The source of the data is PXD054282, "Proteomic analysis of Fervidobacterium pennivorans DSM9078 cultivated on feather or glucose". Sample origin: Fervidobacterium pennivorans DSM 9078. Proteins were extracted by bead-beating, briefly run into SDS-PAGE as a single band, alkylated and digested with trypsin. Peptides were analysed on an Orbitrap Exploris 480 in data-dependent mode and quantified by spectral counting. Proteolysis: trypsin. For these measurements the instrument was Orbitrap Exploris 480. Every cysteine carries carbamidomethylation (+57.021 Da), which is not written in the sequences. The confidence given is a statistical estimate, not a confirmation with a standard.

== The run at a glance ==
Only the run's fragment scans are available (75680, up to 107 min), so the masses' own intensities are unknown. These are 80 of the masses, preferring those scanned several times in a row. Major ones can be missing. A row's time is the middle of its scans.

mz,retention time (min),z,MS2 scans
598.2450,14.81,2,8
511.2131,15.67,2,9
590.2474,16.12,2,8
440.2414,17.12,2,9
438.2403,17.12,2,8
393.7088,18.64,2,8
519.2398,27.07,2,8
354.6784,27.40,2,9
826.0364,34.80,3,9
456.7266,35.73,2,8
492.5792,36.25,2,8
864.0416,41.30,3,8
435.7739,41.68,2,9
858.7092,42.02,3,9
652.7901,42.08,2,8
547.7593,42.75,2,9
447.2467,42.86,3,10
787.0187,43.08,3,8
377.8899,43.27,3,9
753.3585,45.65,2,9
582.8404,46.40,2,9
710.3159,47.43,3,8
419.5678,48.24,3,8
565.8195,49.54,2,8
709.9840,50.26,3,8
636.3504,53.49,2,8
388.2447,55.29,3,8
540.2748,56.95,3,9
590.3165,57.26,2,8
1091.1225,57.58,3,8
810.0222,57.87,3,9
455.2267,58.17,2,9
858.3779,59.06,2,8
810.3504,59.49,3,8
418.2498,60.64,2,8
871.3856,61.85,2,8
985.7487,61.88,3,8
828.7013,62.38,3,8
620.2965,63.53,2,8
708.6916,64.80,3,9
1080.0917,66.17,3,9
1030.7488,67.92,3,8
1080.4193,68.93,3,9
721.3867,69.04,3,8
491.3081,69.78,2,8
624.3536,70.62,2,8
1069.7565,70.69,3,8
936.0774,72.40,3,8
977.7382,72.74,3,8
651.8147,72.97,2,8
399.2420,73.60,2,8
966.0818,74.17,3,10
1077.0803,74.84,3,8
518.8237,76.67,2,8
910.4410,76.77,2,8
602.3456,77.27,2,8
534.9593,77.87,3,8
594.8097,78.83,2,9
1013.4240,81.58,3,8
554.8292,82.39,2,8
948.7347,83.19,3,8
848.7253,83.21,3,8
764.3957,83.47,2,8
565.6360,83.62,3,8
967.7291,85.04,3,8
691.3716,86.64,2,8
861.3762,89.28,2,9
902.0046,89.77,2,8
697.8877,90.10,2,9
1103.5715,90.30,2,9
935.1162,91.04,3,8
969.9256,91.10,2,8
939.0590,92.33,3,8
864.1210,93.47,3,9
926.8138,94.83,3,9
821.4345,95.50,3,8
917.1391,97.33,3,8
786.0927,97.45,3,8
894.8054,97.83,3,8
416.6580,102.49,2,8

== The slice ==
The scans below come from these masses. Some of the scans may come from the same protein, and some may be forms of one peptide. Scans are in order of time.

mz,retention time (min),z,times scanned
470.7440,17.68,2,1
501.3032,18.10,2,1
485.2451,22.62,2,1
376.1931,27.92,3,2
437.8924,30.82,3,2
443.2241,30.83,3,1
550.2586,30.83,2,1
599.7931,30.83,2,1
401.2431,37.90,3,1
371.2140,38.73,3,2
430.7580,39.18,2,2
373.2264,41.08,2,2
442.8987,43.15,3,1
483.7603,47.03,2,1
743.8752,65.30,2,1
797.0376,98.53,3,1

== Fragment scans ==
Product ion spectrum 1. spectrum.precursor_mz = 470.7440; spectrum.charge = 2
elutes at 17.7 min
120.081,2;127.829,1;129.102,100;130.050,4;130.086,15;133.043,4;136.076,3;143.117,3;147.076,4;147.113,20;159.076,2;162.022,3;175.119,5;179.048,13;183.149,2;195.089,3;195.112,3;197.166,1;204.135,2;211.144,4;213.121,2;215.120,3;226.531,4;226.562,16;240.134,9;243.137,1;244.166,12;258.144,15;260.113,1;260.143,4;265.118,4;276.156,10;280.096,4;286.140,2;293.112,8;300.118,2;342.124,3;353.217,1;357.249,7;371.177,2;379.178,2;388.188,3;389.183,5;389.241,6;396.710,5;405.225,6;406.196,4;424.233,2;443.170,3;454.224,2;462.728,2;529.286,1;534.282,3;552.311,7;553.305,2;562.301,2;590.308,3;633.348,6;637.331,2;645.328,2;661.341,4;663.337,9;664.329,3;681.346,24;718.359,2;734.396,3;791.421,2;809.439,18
Labelled peaks: 147.113: y1 +K | 276.156: y2 +E | 389.241: y3 +I | 681.346: y5 +EY | 809.439: y6 +K | 405.225: y6++ | 260.143: b2 +MK | 389.183: b3 +E | 129.102: y1-H2O | 130.086: y1-NH3 | 258.144: y2-H2O | 663.337: y5-H2O | 396.710: y6-NH3++ | 371.177: b3-H2O | 388.188: int EYI-H2O | 406.196: int EYI | 136.076: Y immonium
Proposed peptides:
1. MKEYIEK	0.99
From: Flavoprotein (Ferpe_0664, H9UB99)

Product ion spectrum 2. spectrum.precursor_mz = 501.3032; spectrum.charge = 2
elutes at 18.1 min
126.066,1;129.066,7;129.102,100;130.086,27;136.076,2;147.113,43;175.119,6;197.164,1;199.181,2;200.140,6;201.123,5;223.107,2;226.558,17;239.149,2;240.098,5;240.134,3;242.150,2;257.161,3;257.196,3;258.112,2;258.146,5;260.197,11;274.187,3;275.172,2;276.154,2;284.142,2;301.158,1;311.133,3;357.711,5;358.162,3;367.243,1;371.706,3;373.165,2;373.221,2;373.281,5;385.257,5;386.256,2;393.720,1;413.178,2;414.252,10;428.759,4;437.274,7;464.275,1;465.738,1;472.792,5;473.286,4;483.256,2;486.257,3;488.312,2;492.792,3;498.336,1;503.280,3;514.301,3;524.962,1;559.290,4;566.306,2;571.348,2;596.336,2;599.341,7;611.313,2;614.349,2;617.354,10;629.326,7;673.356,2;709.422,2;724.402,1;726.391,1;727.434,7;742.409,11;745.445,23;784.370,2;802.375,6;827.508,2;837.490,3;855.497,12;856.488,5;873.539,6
Labelled peaks: 147.113: y1 +K | 260.197: y2 +I | 373.281: y3 +L | 488.312: y4 +D | 745.445: y7 +LSG | 873.539: y8 +K | 437.274: y8++ | 257.161: b2 +QK | 514.301: b5 +LSG | 629.326: b6 +D | 742.409: b7 +L | 371.706: b7++ | 855.497: b8 +I | 129.102: y1-H2O | 130.086: y1-NH3 | 614.349: y6-H2O | 727.434: y7-H2O | 428.759: y8-NH3++ | 239.149: b2-H2O | 240.134: b2-NH3 | 611.313: b6-H2O | 724.402: b7-H2O | 837.490: b8-H2O | 492.792: parent-NH3++ | 201.123: int LS | 258.146: int LSG
Proposed peptides:
1. QKLSGDLIK	0.60
2. QKLSGLDIK	0.15

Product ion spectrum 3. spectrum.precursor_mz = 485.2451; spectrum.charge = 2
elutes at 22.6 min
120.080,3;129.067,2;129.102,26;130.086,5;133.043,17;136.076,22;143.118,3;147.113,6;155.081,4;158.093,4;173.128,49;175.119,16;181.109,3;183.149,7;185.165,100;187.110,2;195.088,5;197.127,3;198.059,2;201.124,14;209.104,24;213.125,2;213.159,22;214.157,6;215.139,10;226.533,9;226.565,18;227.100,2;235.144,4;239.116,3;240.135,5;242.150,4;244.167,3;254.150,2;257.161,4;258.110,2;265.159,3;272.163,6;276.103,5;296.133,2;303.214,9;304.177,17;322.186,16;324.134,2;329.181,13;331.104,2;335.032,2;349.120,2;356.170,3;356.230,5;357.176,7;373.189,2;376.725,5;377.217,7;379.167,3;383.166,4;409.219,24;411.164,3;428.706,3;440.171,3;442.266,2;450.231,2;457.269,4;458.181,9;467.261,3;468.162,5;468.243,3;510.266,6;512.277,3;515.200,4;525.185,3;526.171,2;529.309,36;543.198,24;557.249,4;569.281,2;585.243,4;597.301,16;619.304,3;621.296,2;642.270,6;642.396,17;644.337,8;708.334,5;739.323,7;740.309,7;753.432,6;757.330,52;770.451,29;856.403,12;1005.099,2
Labelled peaks: 215.139: y2 +PV | 272.163: y3 +G | 409.219: y4 +H | 510.266: y5 +T | 597.301: y6 +S | 757.330: y7 +C | 379.167: y7++ | 856.403: y8 +V | 428.706: y8++ | 213.159: b2 +IV | 373.189: b3 +C | 197.127: y2-H2O | 254.150: y3-H2O | 739.323: y7-H2O | 185.165: a2 | 296.133: int THG | 349.120: int CST | 383.166: int STHG | 133.043: C(cam) immonium
Proposed peptides:
1. IVCSTHGPV	0.99
From: Flavoprotein (Ferpe_0664, H9UB99)

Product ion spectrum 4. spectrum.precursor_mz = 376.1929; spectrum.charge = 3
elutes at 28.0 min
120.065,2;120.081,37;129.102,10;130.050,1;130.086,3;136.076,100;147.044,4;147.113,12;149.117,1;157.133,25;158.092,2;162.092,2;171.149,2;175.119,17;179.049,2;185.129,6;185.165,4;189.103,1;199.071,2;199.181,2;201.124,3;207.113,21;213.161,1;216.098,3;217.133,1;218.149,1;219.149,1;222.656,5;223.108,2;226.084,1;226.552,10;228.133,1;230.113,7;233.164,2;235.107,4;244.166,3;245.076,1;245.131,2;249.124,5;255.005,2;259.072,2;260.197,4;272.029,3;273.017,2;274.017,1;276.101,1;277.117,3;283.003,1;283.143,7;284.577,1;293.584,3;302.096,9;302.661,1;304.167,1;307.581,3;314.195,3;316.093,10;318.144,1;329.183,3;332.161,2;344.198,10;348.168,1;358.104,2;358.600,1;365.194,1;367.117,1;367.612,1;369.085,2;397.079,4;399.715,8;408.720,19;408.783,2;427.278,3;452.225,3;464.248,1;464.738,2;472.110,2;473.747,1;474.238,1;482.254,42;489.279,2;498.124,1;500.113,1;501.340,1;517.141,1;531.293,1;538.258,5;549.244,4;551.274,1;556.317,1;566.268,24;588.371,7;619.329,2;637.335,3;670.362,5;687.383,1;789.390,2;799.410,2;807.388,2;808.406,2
Labelled peaks: 175.119: y1 +R | 222.656: y3++ +IR | 687.383: y5 +NE | 344.198: y5++ | 408.720: y6++ +E | 482.254: y7++ +F | 158.092: y1-NH3 | 314.195: y2-NH3 | 427.278: y3-NH3 | 556.317: y4-NH3 | 670.362: y5-NH3 | 799.410: y6-NH3 | 399.715: y6-H2O++ | 283.143: a2 | 249.124: int FE-CO | 277.117: int FE | 120.081: F immonium | 136.076: Y immonium
Proposed peptides:
1. YFENEIRR	0.99
From: Flavoprotein (Ferpe_0664, H9UB99)

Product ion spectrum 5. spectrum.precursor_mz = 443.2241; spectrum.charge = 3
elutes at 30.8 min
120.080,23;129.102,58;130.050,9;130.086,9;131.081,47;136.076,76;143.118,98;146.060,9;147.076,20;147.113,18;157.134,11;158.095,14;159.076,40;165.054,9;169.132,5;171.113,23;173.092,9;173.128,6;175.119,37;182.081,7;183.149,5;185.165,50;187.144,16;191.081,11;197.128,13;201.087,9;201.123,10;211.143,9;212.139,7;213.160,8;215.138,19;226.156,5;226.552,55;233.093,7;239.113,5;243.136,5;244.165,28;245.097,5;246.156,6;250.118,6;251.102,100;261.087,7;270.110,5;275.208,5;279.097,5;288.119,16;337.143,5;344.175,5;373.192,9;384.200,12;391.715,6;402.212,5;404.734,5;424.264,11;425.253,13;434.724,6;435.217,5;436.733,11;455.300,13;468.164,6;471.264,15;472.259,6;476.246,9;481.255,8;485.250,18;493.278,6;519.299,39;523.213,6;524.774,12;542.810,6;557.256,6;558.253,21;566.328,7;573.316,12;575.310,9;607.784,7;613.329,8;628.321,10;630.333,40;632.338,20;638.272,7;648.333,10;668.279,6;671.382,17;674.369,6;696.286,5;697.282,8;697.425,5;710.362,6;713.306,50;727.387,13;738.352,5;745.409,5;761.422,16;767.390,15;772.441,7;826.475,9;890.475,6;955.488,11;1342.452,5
Compared with scan 3, the neutral mass is about 358.17 Da heavier. Shared peaks include that scan's b2 and b3. Moved by the same mass, divided by the ion's charge: scan 3's y2 to 573.316 (y4 here), y3 to 630.333 (y5 here), y4 to 767.390 (y6 here), y6 to 955.488 (y8 here), y7++ to 558.253 (y9++ here).
Labelled peaks: 175.119: y1 +R | 573.316: y4 +PVW[+15.9949] | 630.333: y5 +G | 767.390: y6 +H | 384.200: y6++ | 434.724: y7++ +T | 955.488: y8 +S | 558.253: y9++ +C | 607.784: y10++ +V | 213.160: b2 +IV | 373.192: b3 +C | 476.246: b9++ | 158.095: y1-NH3 | 185.165: a2
Proposed peptides:
1. IVCSTHGPVW[+15.9949]R	0.65
2. IVCSTHGP[+15.9949]VWR	0.15
From: Flavoprotein (Ferpe_0664, H9UB99), if the peptide is right

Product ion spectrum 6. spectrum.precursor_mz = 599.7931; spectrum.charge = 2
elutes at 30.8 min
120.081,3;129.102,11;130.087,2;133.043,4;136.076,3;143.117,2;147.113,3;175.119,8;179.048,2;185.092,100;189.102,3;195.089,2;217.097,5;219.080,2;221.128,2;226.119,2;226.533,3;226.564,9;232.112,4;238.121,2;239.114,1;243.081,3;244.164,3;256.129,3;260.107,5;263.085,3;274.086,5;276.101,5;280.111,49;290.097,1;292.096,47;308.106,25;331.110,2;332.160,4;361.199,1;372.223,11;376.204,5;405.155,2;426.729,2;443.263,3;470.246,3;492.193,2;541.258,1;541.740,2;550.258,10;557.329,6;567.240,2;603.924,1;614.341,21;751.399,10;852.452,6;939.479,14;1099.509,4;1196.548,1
Labelled peaks: 175.119: y1 +R | 361.199: y2 +W | 614.341: y5 +GPV | 751.399: y6 +H | 376.204: y6++ | 852.452: y7 +T | 426.729: y7++ | 939.479: y8 +S | 470.246: y8++ | 1099.509: y9 +C | 550.258: y9++ | 260.107: b2 +VC | 541.258: y9-H2O++ | 541.740: y9-NH3++ | 567.240: b5-H2O | 232.112: a2 | 133.043: C(cam) immonium
Proposed peptides:
1. VCSTHGPVWR	0.99
From: Flavoprotein (Ferpe_0664, H9UB99)

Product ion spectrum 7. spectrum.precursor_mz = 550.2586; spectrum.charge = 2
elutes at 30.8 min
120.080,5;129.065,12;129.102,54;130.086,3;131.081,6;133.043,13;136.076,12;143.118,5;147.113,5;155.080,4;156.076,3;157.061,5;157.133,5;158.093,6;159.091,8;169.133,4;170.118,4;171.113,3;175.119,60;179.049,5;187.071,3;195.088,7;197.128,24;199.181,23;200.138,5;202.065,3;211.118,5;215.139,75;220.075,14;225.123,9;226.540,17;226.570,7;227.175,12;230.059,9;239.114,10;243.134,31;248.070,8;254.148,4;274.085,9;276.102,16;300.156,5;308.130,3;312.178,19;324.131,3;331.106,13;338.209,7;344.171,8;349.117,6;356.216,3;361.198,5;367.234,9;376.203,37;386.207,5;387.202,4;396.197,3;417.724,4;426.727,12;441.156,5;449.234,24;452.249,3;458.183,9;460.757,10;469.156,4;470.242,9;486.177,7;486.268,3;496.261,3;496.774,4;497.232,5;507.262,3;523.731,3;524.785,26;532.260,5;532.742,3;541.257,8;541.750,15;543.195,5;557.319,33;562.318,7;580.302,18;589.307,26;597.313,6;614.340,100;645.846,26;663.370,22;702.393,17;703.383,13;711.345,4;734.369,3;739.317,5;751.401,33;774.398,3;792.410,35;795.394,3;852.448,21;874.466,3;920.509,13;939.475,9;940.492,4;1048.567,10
Relative to scan 6, this peptide measures about 99.07 Da lighter. Recurring here: scan 6's y2, y5, y6, y6++, y7, y7++, y8 and y8++.
Labelled peaks: 175.119: y1 +R | 361.198: y2 +W | 557.319: y4 +PV | 614.340: y5 +G | 751.401: y6 +H | 376.203: y6++ | 852.448: y7 +T | 426.727: y7++ | 939.475: y8 +S | 470.242: y8++ | 248.070: b2 +CS | 349.117: b3 +T | 486.177: b4 +H | 543.195: b5 +G | 739.317: b7 +PV | 158.093: y1-NH3 | 344.171: y2-NH3 | 597.313: y5-NH3 | 734.369: y6-NH3 | 417.724: y7-H2O++ | 230.059: b2-H2O | 331.106: b3-H2O | 133.043: a1 | 220.075: a2 | 458.183: a4 | 541.257: parent-H2O++ | 541.750: parent-NH3++ | 254.148: int GPV | 159.091: W immonium
Proposed peptides:
1. CSTHGPVWR	0.99
From: Flavoprotein (Ferpe_0664, H9UB99)

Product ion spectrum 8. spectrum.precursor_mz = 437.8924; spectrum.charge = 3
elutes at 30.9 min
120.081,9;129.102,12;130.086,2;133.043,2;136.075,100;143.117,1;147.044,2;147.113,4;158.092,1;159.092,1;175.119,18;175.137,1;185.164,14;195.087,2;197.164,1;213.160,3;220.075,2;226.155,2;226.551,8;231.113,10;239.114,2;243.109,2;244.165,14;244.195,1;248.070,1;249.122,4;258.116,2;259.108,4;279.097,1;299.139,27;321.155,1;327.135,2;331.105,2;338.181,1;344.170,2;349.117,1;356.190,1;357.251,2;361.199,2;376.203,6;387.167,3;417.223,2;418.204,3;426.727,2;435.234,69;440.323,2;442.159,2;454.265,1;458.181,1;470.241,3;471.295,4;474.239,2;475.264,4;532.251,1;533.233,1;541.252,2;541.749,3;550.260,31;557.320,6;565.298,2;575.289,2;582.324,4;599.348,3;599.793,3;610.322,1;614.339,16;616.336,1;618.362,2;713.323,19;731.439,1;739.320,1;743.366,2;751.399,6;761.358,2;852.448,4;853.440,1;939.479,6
Relative to scan 6, the neutral mass is about 113.08 Da heavier. The peaks in common include scan 6's y5, y6, y6++, y7, y7++, y8, y8++ and y9++.
Labelled peaks: 175.119: y1 +R | 361.199: y2 +W | 557.320: y4 +PV | 614.339: y5 +G | 751.399: y6 +H | 376.203: y6++ | 852.448: y7 +T | 426.727: y7++ | 939.479: y8 +S | 470.241: y8++ | 550.260: y9++ +C | 599.793: y10++ +V | 213.160: b2 +IV | 158.092: y1-NH3 | 344.170: y2-NH3 | 541.252: y9-H2O++ | 541.749: y9-NH3++ | 185.164: a2 | 331.105: int CST-H2O | 349.117: int CST | 133.043: C(cam) immonium | 159.092: W immonium
Proposed peptides:
1. IVCSTHGPVWR	0.99
From: Flavoprotein (Ferpe_0664, H9UB99)

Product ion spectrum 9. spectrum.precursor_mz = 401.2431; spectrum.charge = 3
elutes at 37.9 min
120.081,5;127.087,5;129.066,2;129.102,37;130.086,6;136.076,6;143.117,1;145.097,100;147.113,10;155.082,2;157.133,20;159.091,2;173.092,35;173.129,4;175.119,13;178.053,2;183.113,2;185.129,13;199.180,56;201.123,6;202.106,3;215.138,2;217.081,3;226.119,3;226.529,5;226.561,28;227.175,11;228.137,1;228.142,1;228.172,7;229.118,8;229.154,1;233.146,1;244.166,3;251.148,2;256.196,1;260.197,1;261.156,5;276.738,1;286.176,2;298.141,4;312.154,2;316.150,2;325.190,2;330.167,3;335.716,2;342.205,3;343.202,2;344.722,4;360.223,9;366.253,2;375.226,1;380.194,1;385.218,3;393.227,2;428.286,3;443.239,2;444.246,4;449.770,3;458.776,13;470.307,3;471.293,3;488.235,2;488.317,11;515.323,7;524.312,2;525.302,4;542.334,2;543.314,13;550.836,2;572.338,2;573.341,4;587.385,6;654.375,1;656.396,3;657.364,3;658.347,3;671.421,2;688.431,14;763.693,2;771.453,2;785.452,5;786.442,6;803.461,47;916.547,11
Labelled peaks: 147.113: y1 +K | 261.156: y2 +N | 360.223: y3 +V | 488.317: y4 +K | 587.385: y5 +V | 688.431: y6 +T | 344.722: y6++ | 803.461: y7 +D | 916.547: y8 +I | 458.776: y8++ | 515.323: y9++ +L | 550.836: y10++ +A | 173.092: b2 +TA | 286.176: b3 +L | 129.102: y1-H2O | 130.086: y1-NH3 | 343.202: y3-NH3 | 470.307: y4-H2O | 335.716: y6-H2O++ | 785.452: y7-H2O | 786.442: y7-NH3 | 393.227: y7-H2O++ | 449.770: y8-H2O++ | 155.082: b2-H2O | 145.097: a2 | 157.133: int AL-CO | 173.129: int TV-CO | 183.113: int TV-H2O | 185.129: int AL | 199.180: int LI-CO | 201.123: int TV | 217.081: int DT | 227.175: int LI | 228.172: int VK | 229.118: int ID | 298.141: int DTV-H2O | 312.154: int IDT-H2O | 316.150: int DTV | 330.167: int IDT | 342.205: int LID | 428.286: int TVKV | 444.246: int DTVK
Proposed peptides:
1. TALIDTVKVNK	0.99
From: Flavoprotein (Ferpe_0664, H9UB99)

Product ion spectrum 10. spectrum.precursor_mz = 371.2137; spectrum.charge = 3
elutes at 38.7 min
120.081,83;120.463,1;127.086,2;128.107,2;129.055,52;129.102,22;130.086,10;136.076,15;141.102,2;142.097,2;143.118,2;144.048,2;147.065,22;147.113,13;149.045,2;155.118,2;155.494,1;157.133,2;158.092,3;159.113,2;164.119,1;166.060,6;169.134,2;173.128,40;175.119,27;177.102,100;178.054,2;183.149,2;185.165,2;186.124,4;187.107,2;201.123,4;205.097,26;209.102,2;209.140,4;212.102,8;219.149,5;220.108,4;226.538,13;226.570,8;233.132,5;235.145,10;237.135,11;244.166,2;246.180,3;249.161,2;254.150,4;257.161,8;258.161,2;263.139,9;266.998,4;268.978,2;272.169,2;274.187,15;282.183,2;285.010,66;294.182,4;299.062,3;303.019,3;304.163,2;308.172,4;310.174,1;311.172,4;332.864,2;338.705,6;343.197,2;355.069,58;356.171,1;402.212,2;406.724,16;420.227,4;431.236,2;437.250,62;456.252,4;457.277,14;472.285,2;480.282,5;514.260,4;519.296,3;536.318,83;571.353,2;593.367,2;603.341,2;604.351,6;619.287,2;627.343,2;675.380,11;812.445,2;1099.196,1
Labelled peaks: 147.113: y1 +K | 246.180: y2 +V | 457.277: y4 +PN | 604.351: y5 +F | 675.380: y6 +A | 812.445: y7 +H | 406.724: y7++ | 456.252: y8++ +V | 201.123: b2 +SI | 437.250: b4 +VH | 129.102: y1-H2O | 130.086: y1-NH3 | 343.197: y3-NH3 | 282.183: b3-H2O | 173.128: a2 | 308.172: int VHA | 311.172: int PNV | 356.171: int HAF | 120.081: F immonium
Proposed peptides:
1. SIVHAFPNVK	0.99
From: Flavoprotein (Ferpe_0664, H9UB99)

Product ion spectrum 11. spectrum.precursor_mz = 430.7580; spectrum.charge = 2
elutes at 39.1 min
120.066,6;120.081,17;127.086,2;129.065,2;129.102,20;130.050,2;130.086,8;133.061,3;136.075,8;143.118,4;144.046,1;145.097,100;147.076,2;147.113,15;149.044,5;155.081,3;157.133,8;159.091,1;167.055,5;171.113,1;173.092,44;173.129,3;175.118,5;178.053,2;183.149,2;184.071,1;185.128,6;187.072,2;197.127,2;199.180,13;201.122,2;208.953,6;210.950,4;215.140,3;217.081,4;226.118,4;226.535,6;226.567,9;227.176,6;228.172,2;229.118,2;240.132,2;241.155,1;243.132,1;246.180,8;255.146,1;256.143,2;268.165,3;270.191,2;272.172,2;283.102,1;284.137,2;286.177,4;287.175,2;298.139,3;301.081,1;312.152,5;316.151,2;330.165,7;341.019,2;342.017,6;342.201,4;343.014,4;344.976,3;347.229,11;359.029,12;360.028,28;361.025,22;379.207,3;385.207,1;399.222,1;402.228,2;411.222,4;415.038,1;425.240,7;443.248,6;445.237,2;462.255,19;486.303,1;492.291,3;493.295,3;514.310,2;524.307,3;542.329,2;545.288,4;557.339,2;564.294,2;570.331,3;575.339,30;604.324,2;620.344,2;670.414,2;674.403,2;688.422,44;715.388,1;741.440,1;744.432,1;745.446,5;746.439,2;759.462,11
Against scan 9, this peptide measures about 341.21 Da lighter. Shared peaks include that scan's b2, b3 and y1. Shifted by that mass: scan 9's y5 to 246.180 (y2 here), y6 to 347.229 (y3 here), y7 to 462.255 (y4 here), y8 to 575.339 (y5 here).
Labelled peaks: 147.113: y1 +K | 246.180: y2 +V | 347.229: y3 +T | 462.255: y4 +D | 575.339: y5 +I | 688.422: y6 +L | 759.462: y7 +A | 173.092: b2 +TA | 286.177: b3 +L | 129.102: y1-H2O | 130.086: y1-NH3 | 228.172: y2-H2O | 670.414: y6-H2O | 155.081: b2-H2O | 268.165: b3-H2O | 145.097: a2 | 157.133: int AL-CO | 173.129: int TV-CO | 185.128: int AL | 199.180: int LI-CO | 201.122: int TV | 217.081: int DT | 227.176: int LI | 229.118: int ID | 298.139: int DTV-H2O | 316.151: int DTV | 330.165: int IDT | 342.201: int LID | 443.248: int LIDT
Proposed peptides:
1. TALIDTVK	0.99
From: Flavoprotein (Ferpe_0664, H9UB99)

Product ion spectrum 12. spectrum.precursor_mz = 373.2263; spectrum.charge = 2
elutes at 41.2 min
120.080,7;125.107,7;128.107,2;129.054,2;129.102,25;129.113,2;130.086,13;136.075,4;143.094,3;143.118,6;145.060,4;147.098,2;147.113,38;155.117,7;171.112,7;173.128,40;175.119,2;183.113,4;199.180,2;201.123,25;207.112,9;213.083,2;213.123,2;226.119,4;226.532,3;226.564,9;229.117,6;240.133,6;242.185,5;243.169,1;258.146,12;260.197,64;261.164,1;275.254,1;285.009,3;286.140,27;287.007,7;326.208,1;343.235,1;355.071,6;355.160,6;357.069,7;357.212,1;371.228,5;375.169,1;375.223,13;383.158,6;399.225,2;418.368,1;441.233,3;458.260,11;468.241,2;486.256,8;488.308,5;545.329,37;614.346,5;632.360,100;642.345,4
Labelled peaks: 147.113: y1 +K | 260.197: y2 +I | 375.223: y3 +D | 488.308: y4 +L | 545.329: y5 +G | 632.360: y6 +S | 201.123: b2 +LS | 258.146: b3 +G | 371.228: b4 +L | 486.256: b5 +D | 129.102: y1-H2O | 130.086: y1-NH3 | 242.185: y2-H2O | 243.169: y2-NH3 | 357.212: y3-H2O | 614.346: y6-H2O | 183.113: b2-H2O | 240.133: b3-H2O | 468.241: b5-H2O | 173.128: a2 | 343.235: a4 | 458.260: a5 | 143.118: int GL-CO | 145.060: int SG | 171.112: int GL | 229.117: int LD | 286.140: int GLD | 399.225: int GLDI
Proposed peptides:
1. LSGLDIK	0.99
From: Flavoprotein (Ferpe_0664, H9UB99)

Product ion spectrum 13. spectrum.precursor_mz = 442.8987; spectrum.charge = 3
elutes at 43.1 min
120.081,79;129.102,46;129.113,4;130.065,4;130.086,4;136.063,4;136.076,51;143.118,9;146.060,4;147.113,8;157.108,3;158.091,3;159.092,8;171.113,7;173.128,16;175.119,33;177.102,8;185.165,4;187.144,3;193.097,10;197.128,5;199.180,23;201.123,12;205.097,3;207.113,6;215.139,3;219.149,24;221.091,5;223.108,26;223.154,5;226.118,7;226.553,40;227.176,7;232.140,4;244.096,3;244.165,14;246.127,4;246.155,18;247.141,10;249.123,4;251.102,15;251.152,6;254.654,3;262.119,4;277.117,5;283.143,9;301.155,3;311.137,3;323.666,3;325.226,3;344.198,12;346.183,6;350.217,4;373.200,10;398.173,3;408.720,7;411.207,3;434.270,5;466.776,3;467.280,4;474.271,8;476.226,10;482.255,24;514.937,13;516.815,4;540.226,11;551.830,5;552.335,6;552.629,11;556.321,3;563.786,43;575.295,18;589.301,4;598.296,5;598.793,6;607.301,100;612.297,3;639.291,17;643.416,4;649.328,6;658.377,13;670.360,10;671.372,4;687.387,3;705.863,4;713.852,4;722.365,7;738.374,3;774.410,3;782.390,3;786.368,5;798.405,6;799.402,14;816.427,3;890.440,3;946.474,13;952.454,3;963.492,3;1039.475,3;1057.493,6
Compared with scan 4, the neutral mass is about 200.12 Da heavier. The peaks in common include that scan's y1, y5, y5++, y6++ and y7++.
Labelled peaks: 175.119: y1 +R | 687.387: y5 | 344.198: y5++ | 816.427: y6 +E | 408.720: y6++ | 963.492: y7 +F | 482.255: y7++ | 563.786: y8++ +Y | 607.301: y9++ +S | 201.123: b2 +IS | 157.108: y1-H2O | 158.091: y1-NH3 | 556.321: y4-NH3 | 670.360: y5-NH3 | 799.402: y6-NH3 | 946.474: y7-NH3 | 598.296: y9-H2O++ | 598.793: y9-NH3++ | 173.128: a2 | 223.108: int SY-CO | 249.123: int FE-CO | 251.102: int SY | 277.117: int FE | 283.143: int YF-CO | 311.137: int YF | 398.173: int SYF | 120.081: F immonium | 129.113: R immonium | 136.076: Y immonium
Proposed peptides:
1. ISYFENEIRR	0.99
From: Flavoprotein (Ferpe_0664, H9UB99)

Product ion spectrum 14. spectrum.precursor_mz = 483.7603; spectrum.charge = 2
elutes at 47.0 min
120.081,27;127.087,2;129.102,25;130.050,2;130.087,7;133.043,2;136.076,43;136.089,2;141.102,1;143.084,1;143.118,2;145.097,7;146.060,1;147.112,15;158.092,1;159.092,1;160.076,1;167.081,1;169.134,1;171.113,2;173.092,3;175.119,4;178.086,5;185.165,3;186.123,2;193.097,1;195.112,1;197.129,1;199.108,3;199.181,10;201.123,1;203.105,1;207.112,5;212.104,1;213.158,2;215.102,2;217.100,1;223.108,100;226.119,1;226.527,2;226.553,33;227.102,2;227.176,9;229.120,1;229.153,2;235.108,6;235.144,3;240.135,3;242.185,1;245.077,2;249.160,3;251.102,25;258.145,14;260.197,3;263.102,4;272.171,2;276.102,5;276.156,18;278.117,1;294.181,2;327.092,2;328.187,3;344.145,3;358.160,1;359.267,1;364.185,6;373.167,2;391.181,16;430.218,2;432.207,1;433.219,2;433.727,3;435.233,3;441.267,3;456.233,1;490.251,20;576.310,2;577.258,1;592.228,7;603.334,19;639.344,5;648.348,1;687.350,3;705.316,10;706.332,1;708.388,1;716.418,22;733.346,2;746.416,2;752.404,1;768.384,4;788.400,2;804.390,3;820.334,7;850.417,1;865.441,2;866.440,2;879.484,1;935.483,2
Labelled peaks: 147.112: y1 +K | 276.156: y2 +E | 391.181: y3 +D | 490.251: y4 +V | 603.334: y5 +I | 716.418: y6 +L | 879.484: y7 +Y | 251.102: b2 +SY | 364.185: b3 +L | 129.102: y1-H2O | 130.087: y1-NH3 | 258.145: y2-H2O | 223.108: a2 | 185.165: int IV-CO | 199.181: int LI-CO | 213.158: int IV | 215.102: int VD | 227.176: int LI | 245.077: int DE | 328.187: int IVD | 344.145: int VDE | 441.267: int LIVD | 136.076: Y immonium
Proposed peptides:
1. SYLIVDEK	0.99
From: Flavoprotein (Ferpe_0664, H9UB99)

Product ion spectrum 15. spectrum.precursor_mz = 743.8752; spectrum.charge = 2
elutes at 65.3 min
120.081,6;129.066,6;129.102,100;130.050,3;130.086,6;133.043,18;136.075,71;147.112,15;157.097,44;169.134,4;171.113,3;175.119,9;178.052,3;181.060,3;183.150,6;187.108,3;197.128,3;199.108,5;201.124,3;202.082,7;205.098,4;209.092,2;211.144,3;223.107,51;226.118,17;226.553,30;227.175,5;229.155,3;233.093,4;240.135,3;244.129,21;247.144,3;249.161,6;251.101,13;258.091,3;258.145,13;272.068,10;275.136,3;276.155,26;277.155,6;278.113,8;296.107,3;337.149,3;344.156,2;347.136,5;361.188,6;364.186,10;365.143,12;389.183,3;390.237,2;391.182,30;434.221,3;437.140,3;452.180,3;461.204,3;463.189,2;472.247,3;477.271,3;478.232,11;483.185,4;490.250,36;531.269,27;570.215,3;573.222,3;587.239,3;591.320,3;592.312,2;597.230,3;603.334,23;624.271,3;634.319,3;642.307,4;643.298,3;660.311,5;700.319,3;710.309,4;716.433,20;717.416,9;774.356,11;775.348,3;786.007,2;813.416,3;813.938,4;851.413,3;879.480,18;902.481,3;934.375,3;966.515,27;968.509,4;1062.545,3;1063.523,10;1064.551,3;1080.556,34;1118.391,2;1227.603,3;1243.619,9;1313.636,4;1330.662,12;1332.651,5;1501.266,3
Against scan 14, this peptide measures about 520.23 Da heavier. Recurring here: scan 14's y1, y2, y3, y4, y5 and y7.
Labelled peaks: 147.112: y1 +K | 276.155: y2 +E | 391.182: y3 +D | 490.250: y4 +V | 603.334: y5 +I | 879.480: y7 +YL | 966.515: y8 +S | 1080.556: y9 +N | 1243.619: y10 +Y | 1330.662: y11 +S | 157.097: b2 +GV | 244.129: b3 +S | 130.086: y1-NH3 | 258.145: y2-H2O | 1062.545: y9-H2O | 1063.523: y9-NH3 | 1313.636: y11-NH3 | 226.118: b3-H2O | 389.183: b4-H2O | 129.102: a2 | 187.108: int VS | 202.082: int NS | 223.107: int SY-CO | 227.175: int LI | 233.093: int SY-H2O | 249.161: int YL-CO | 251.101: int SY | 277.155: int YL | 278.113: int YN | 347.136: int SYN-H2O | 364.186: int SYL | 365.143: int SYN | 390.237: int YLI | 452.180: int SYNS | 477.271: int SYLI | 478.232: int NSYL | 136.075: Y immonium
Proposed peptides:
1. GVSYNSYLIVDEK	0.99
From: Flavoprotein (Ferpe_0664, H9UB99)

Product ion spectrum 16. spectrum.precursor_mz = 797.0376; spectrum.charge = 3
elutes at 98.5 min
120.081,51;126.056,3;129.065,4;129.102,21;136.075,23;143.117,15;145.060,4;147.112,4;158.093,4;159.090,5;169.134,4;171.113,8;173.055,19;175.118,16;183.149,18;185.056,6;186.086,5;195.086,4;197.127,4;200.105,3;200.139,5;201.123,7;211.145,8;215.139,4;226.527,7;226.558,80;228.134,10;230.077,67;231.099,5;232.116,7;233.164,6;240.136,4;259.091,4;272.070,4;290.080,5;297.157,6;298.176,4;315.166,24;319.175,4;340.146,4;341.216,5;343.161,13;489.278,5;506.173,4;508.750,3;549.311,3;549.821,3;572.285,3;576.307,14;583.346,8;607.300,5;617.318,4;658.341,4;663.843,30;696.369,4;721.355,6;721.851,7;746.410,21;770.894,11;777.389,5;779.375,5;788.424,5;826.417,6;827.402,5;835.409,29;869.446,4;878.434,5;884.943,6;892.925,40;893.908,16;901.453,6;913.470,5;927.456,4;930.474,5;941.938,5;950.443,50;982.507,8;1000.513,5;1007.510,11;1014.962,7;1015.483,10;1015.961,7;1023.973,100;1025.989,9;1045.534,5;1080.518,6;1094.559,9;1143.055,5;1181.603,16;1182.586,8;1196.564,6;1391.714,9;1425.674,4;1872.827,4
Labelled peaks: 175.118: y1 +R | 607.300: y9++ | 663.843: y10++ +I | 721.355: y11++ +D | 770.894: y12++ +V | 835.409: y13++ +E | 892.925: y14++ +D | 950.443: y15++ +D | 1023.973: y16++ +F | 1080.518: y17++ +I | 173.055: b2 +DG | 230.077: b3 +G | 343.161: b4 +I | 158.093: y1-NH3 | 1196.564: y9-NH3 | 1014.962: y16-H2O++ | 145.060: a2 | 315.166: a4 | 143.117: int GI-CO | 171.113: int GI | 201.123: int IS | 228.134: int GGI | 120.081: F immonium | 136.075: Y immonium | 721.851: y11++ iso1
Proposed peptides:
1. DGGIFDDEVDISYFENEIRR	0.99
From: Flavoprotein (Ferpe_0664, H9UB99)

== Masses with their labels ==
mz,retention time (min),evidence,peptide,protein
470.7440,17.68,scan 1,MKEYIEK,Flavoprotein (H9UB99)
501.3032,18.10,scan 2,QKLSGDLIK (uncertain),-
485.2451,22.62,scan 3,IVCSTHGPV,Flavoprotein (H9UB99)
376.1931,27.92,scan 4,YFENEIRR,Flavoprotein (H9UB99)
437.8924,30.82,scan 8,IVCSTHGPVWR,Flavoprotein (H9UB99)
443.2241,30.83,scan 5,IVCSTHGPVW[+15.9949]R (uncertain),"Flavoprotein (H9UB99), if the peptide is right"
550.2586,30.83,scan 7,CSTHGPVWR,Flavoprotein (H9UB99)
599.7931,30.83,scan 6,VCSTHGPVWR,Flavoprotein (H9UB99)
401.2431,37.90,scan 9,TALIDTVKVNK,Flavoprotein (H9UB99)
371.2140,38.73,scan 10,SIVHAFPNVK,Flavoprotein (H9UB99)
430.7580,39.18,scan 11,TALIDTVK,Flavoprotein (H9UB99)
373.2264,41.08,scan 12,LSGLDIK,Flavoprotein (H9UB99)
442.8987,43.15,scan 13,ISYFENEIRR,Flavoprotein (H9UB99)
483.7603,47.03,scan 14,SYLIVDEK,Flavoprotein (H9UB99)
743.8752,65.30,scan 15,GVSYNSYLIVDEK,Flavoprotein (H9UB99)
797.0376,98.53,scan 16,DGGIFDDEVDISYFENEIRR,Flavoprotein (H9UB99)

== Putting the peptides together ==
- Scans 1, 3, 4, 6, 7, 8, 9, 10, 11, 12, 13, 14, 15 and 16: 14 peptides of Flavoprotein (Ferpe_0664, H9UB99). These scans cover residues 33-63, 91-100, 174-193 and 213-230 of its 397 residues. Scan 5 may belong here too.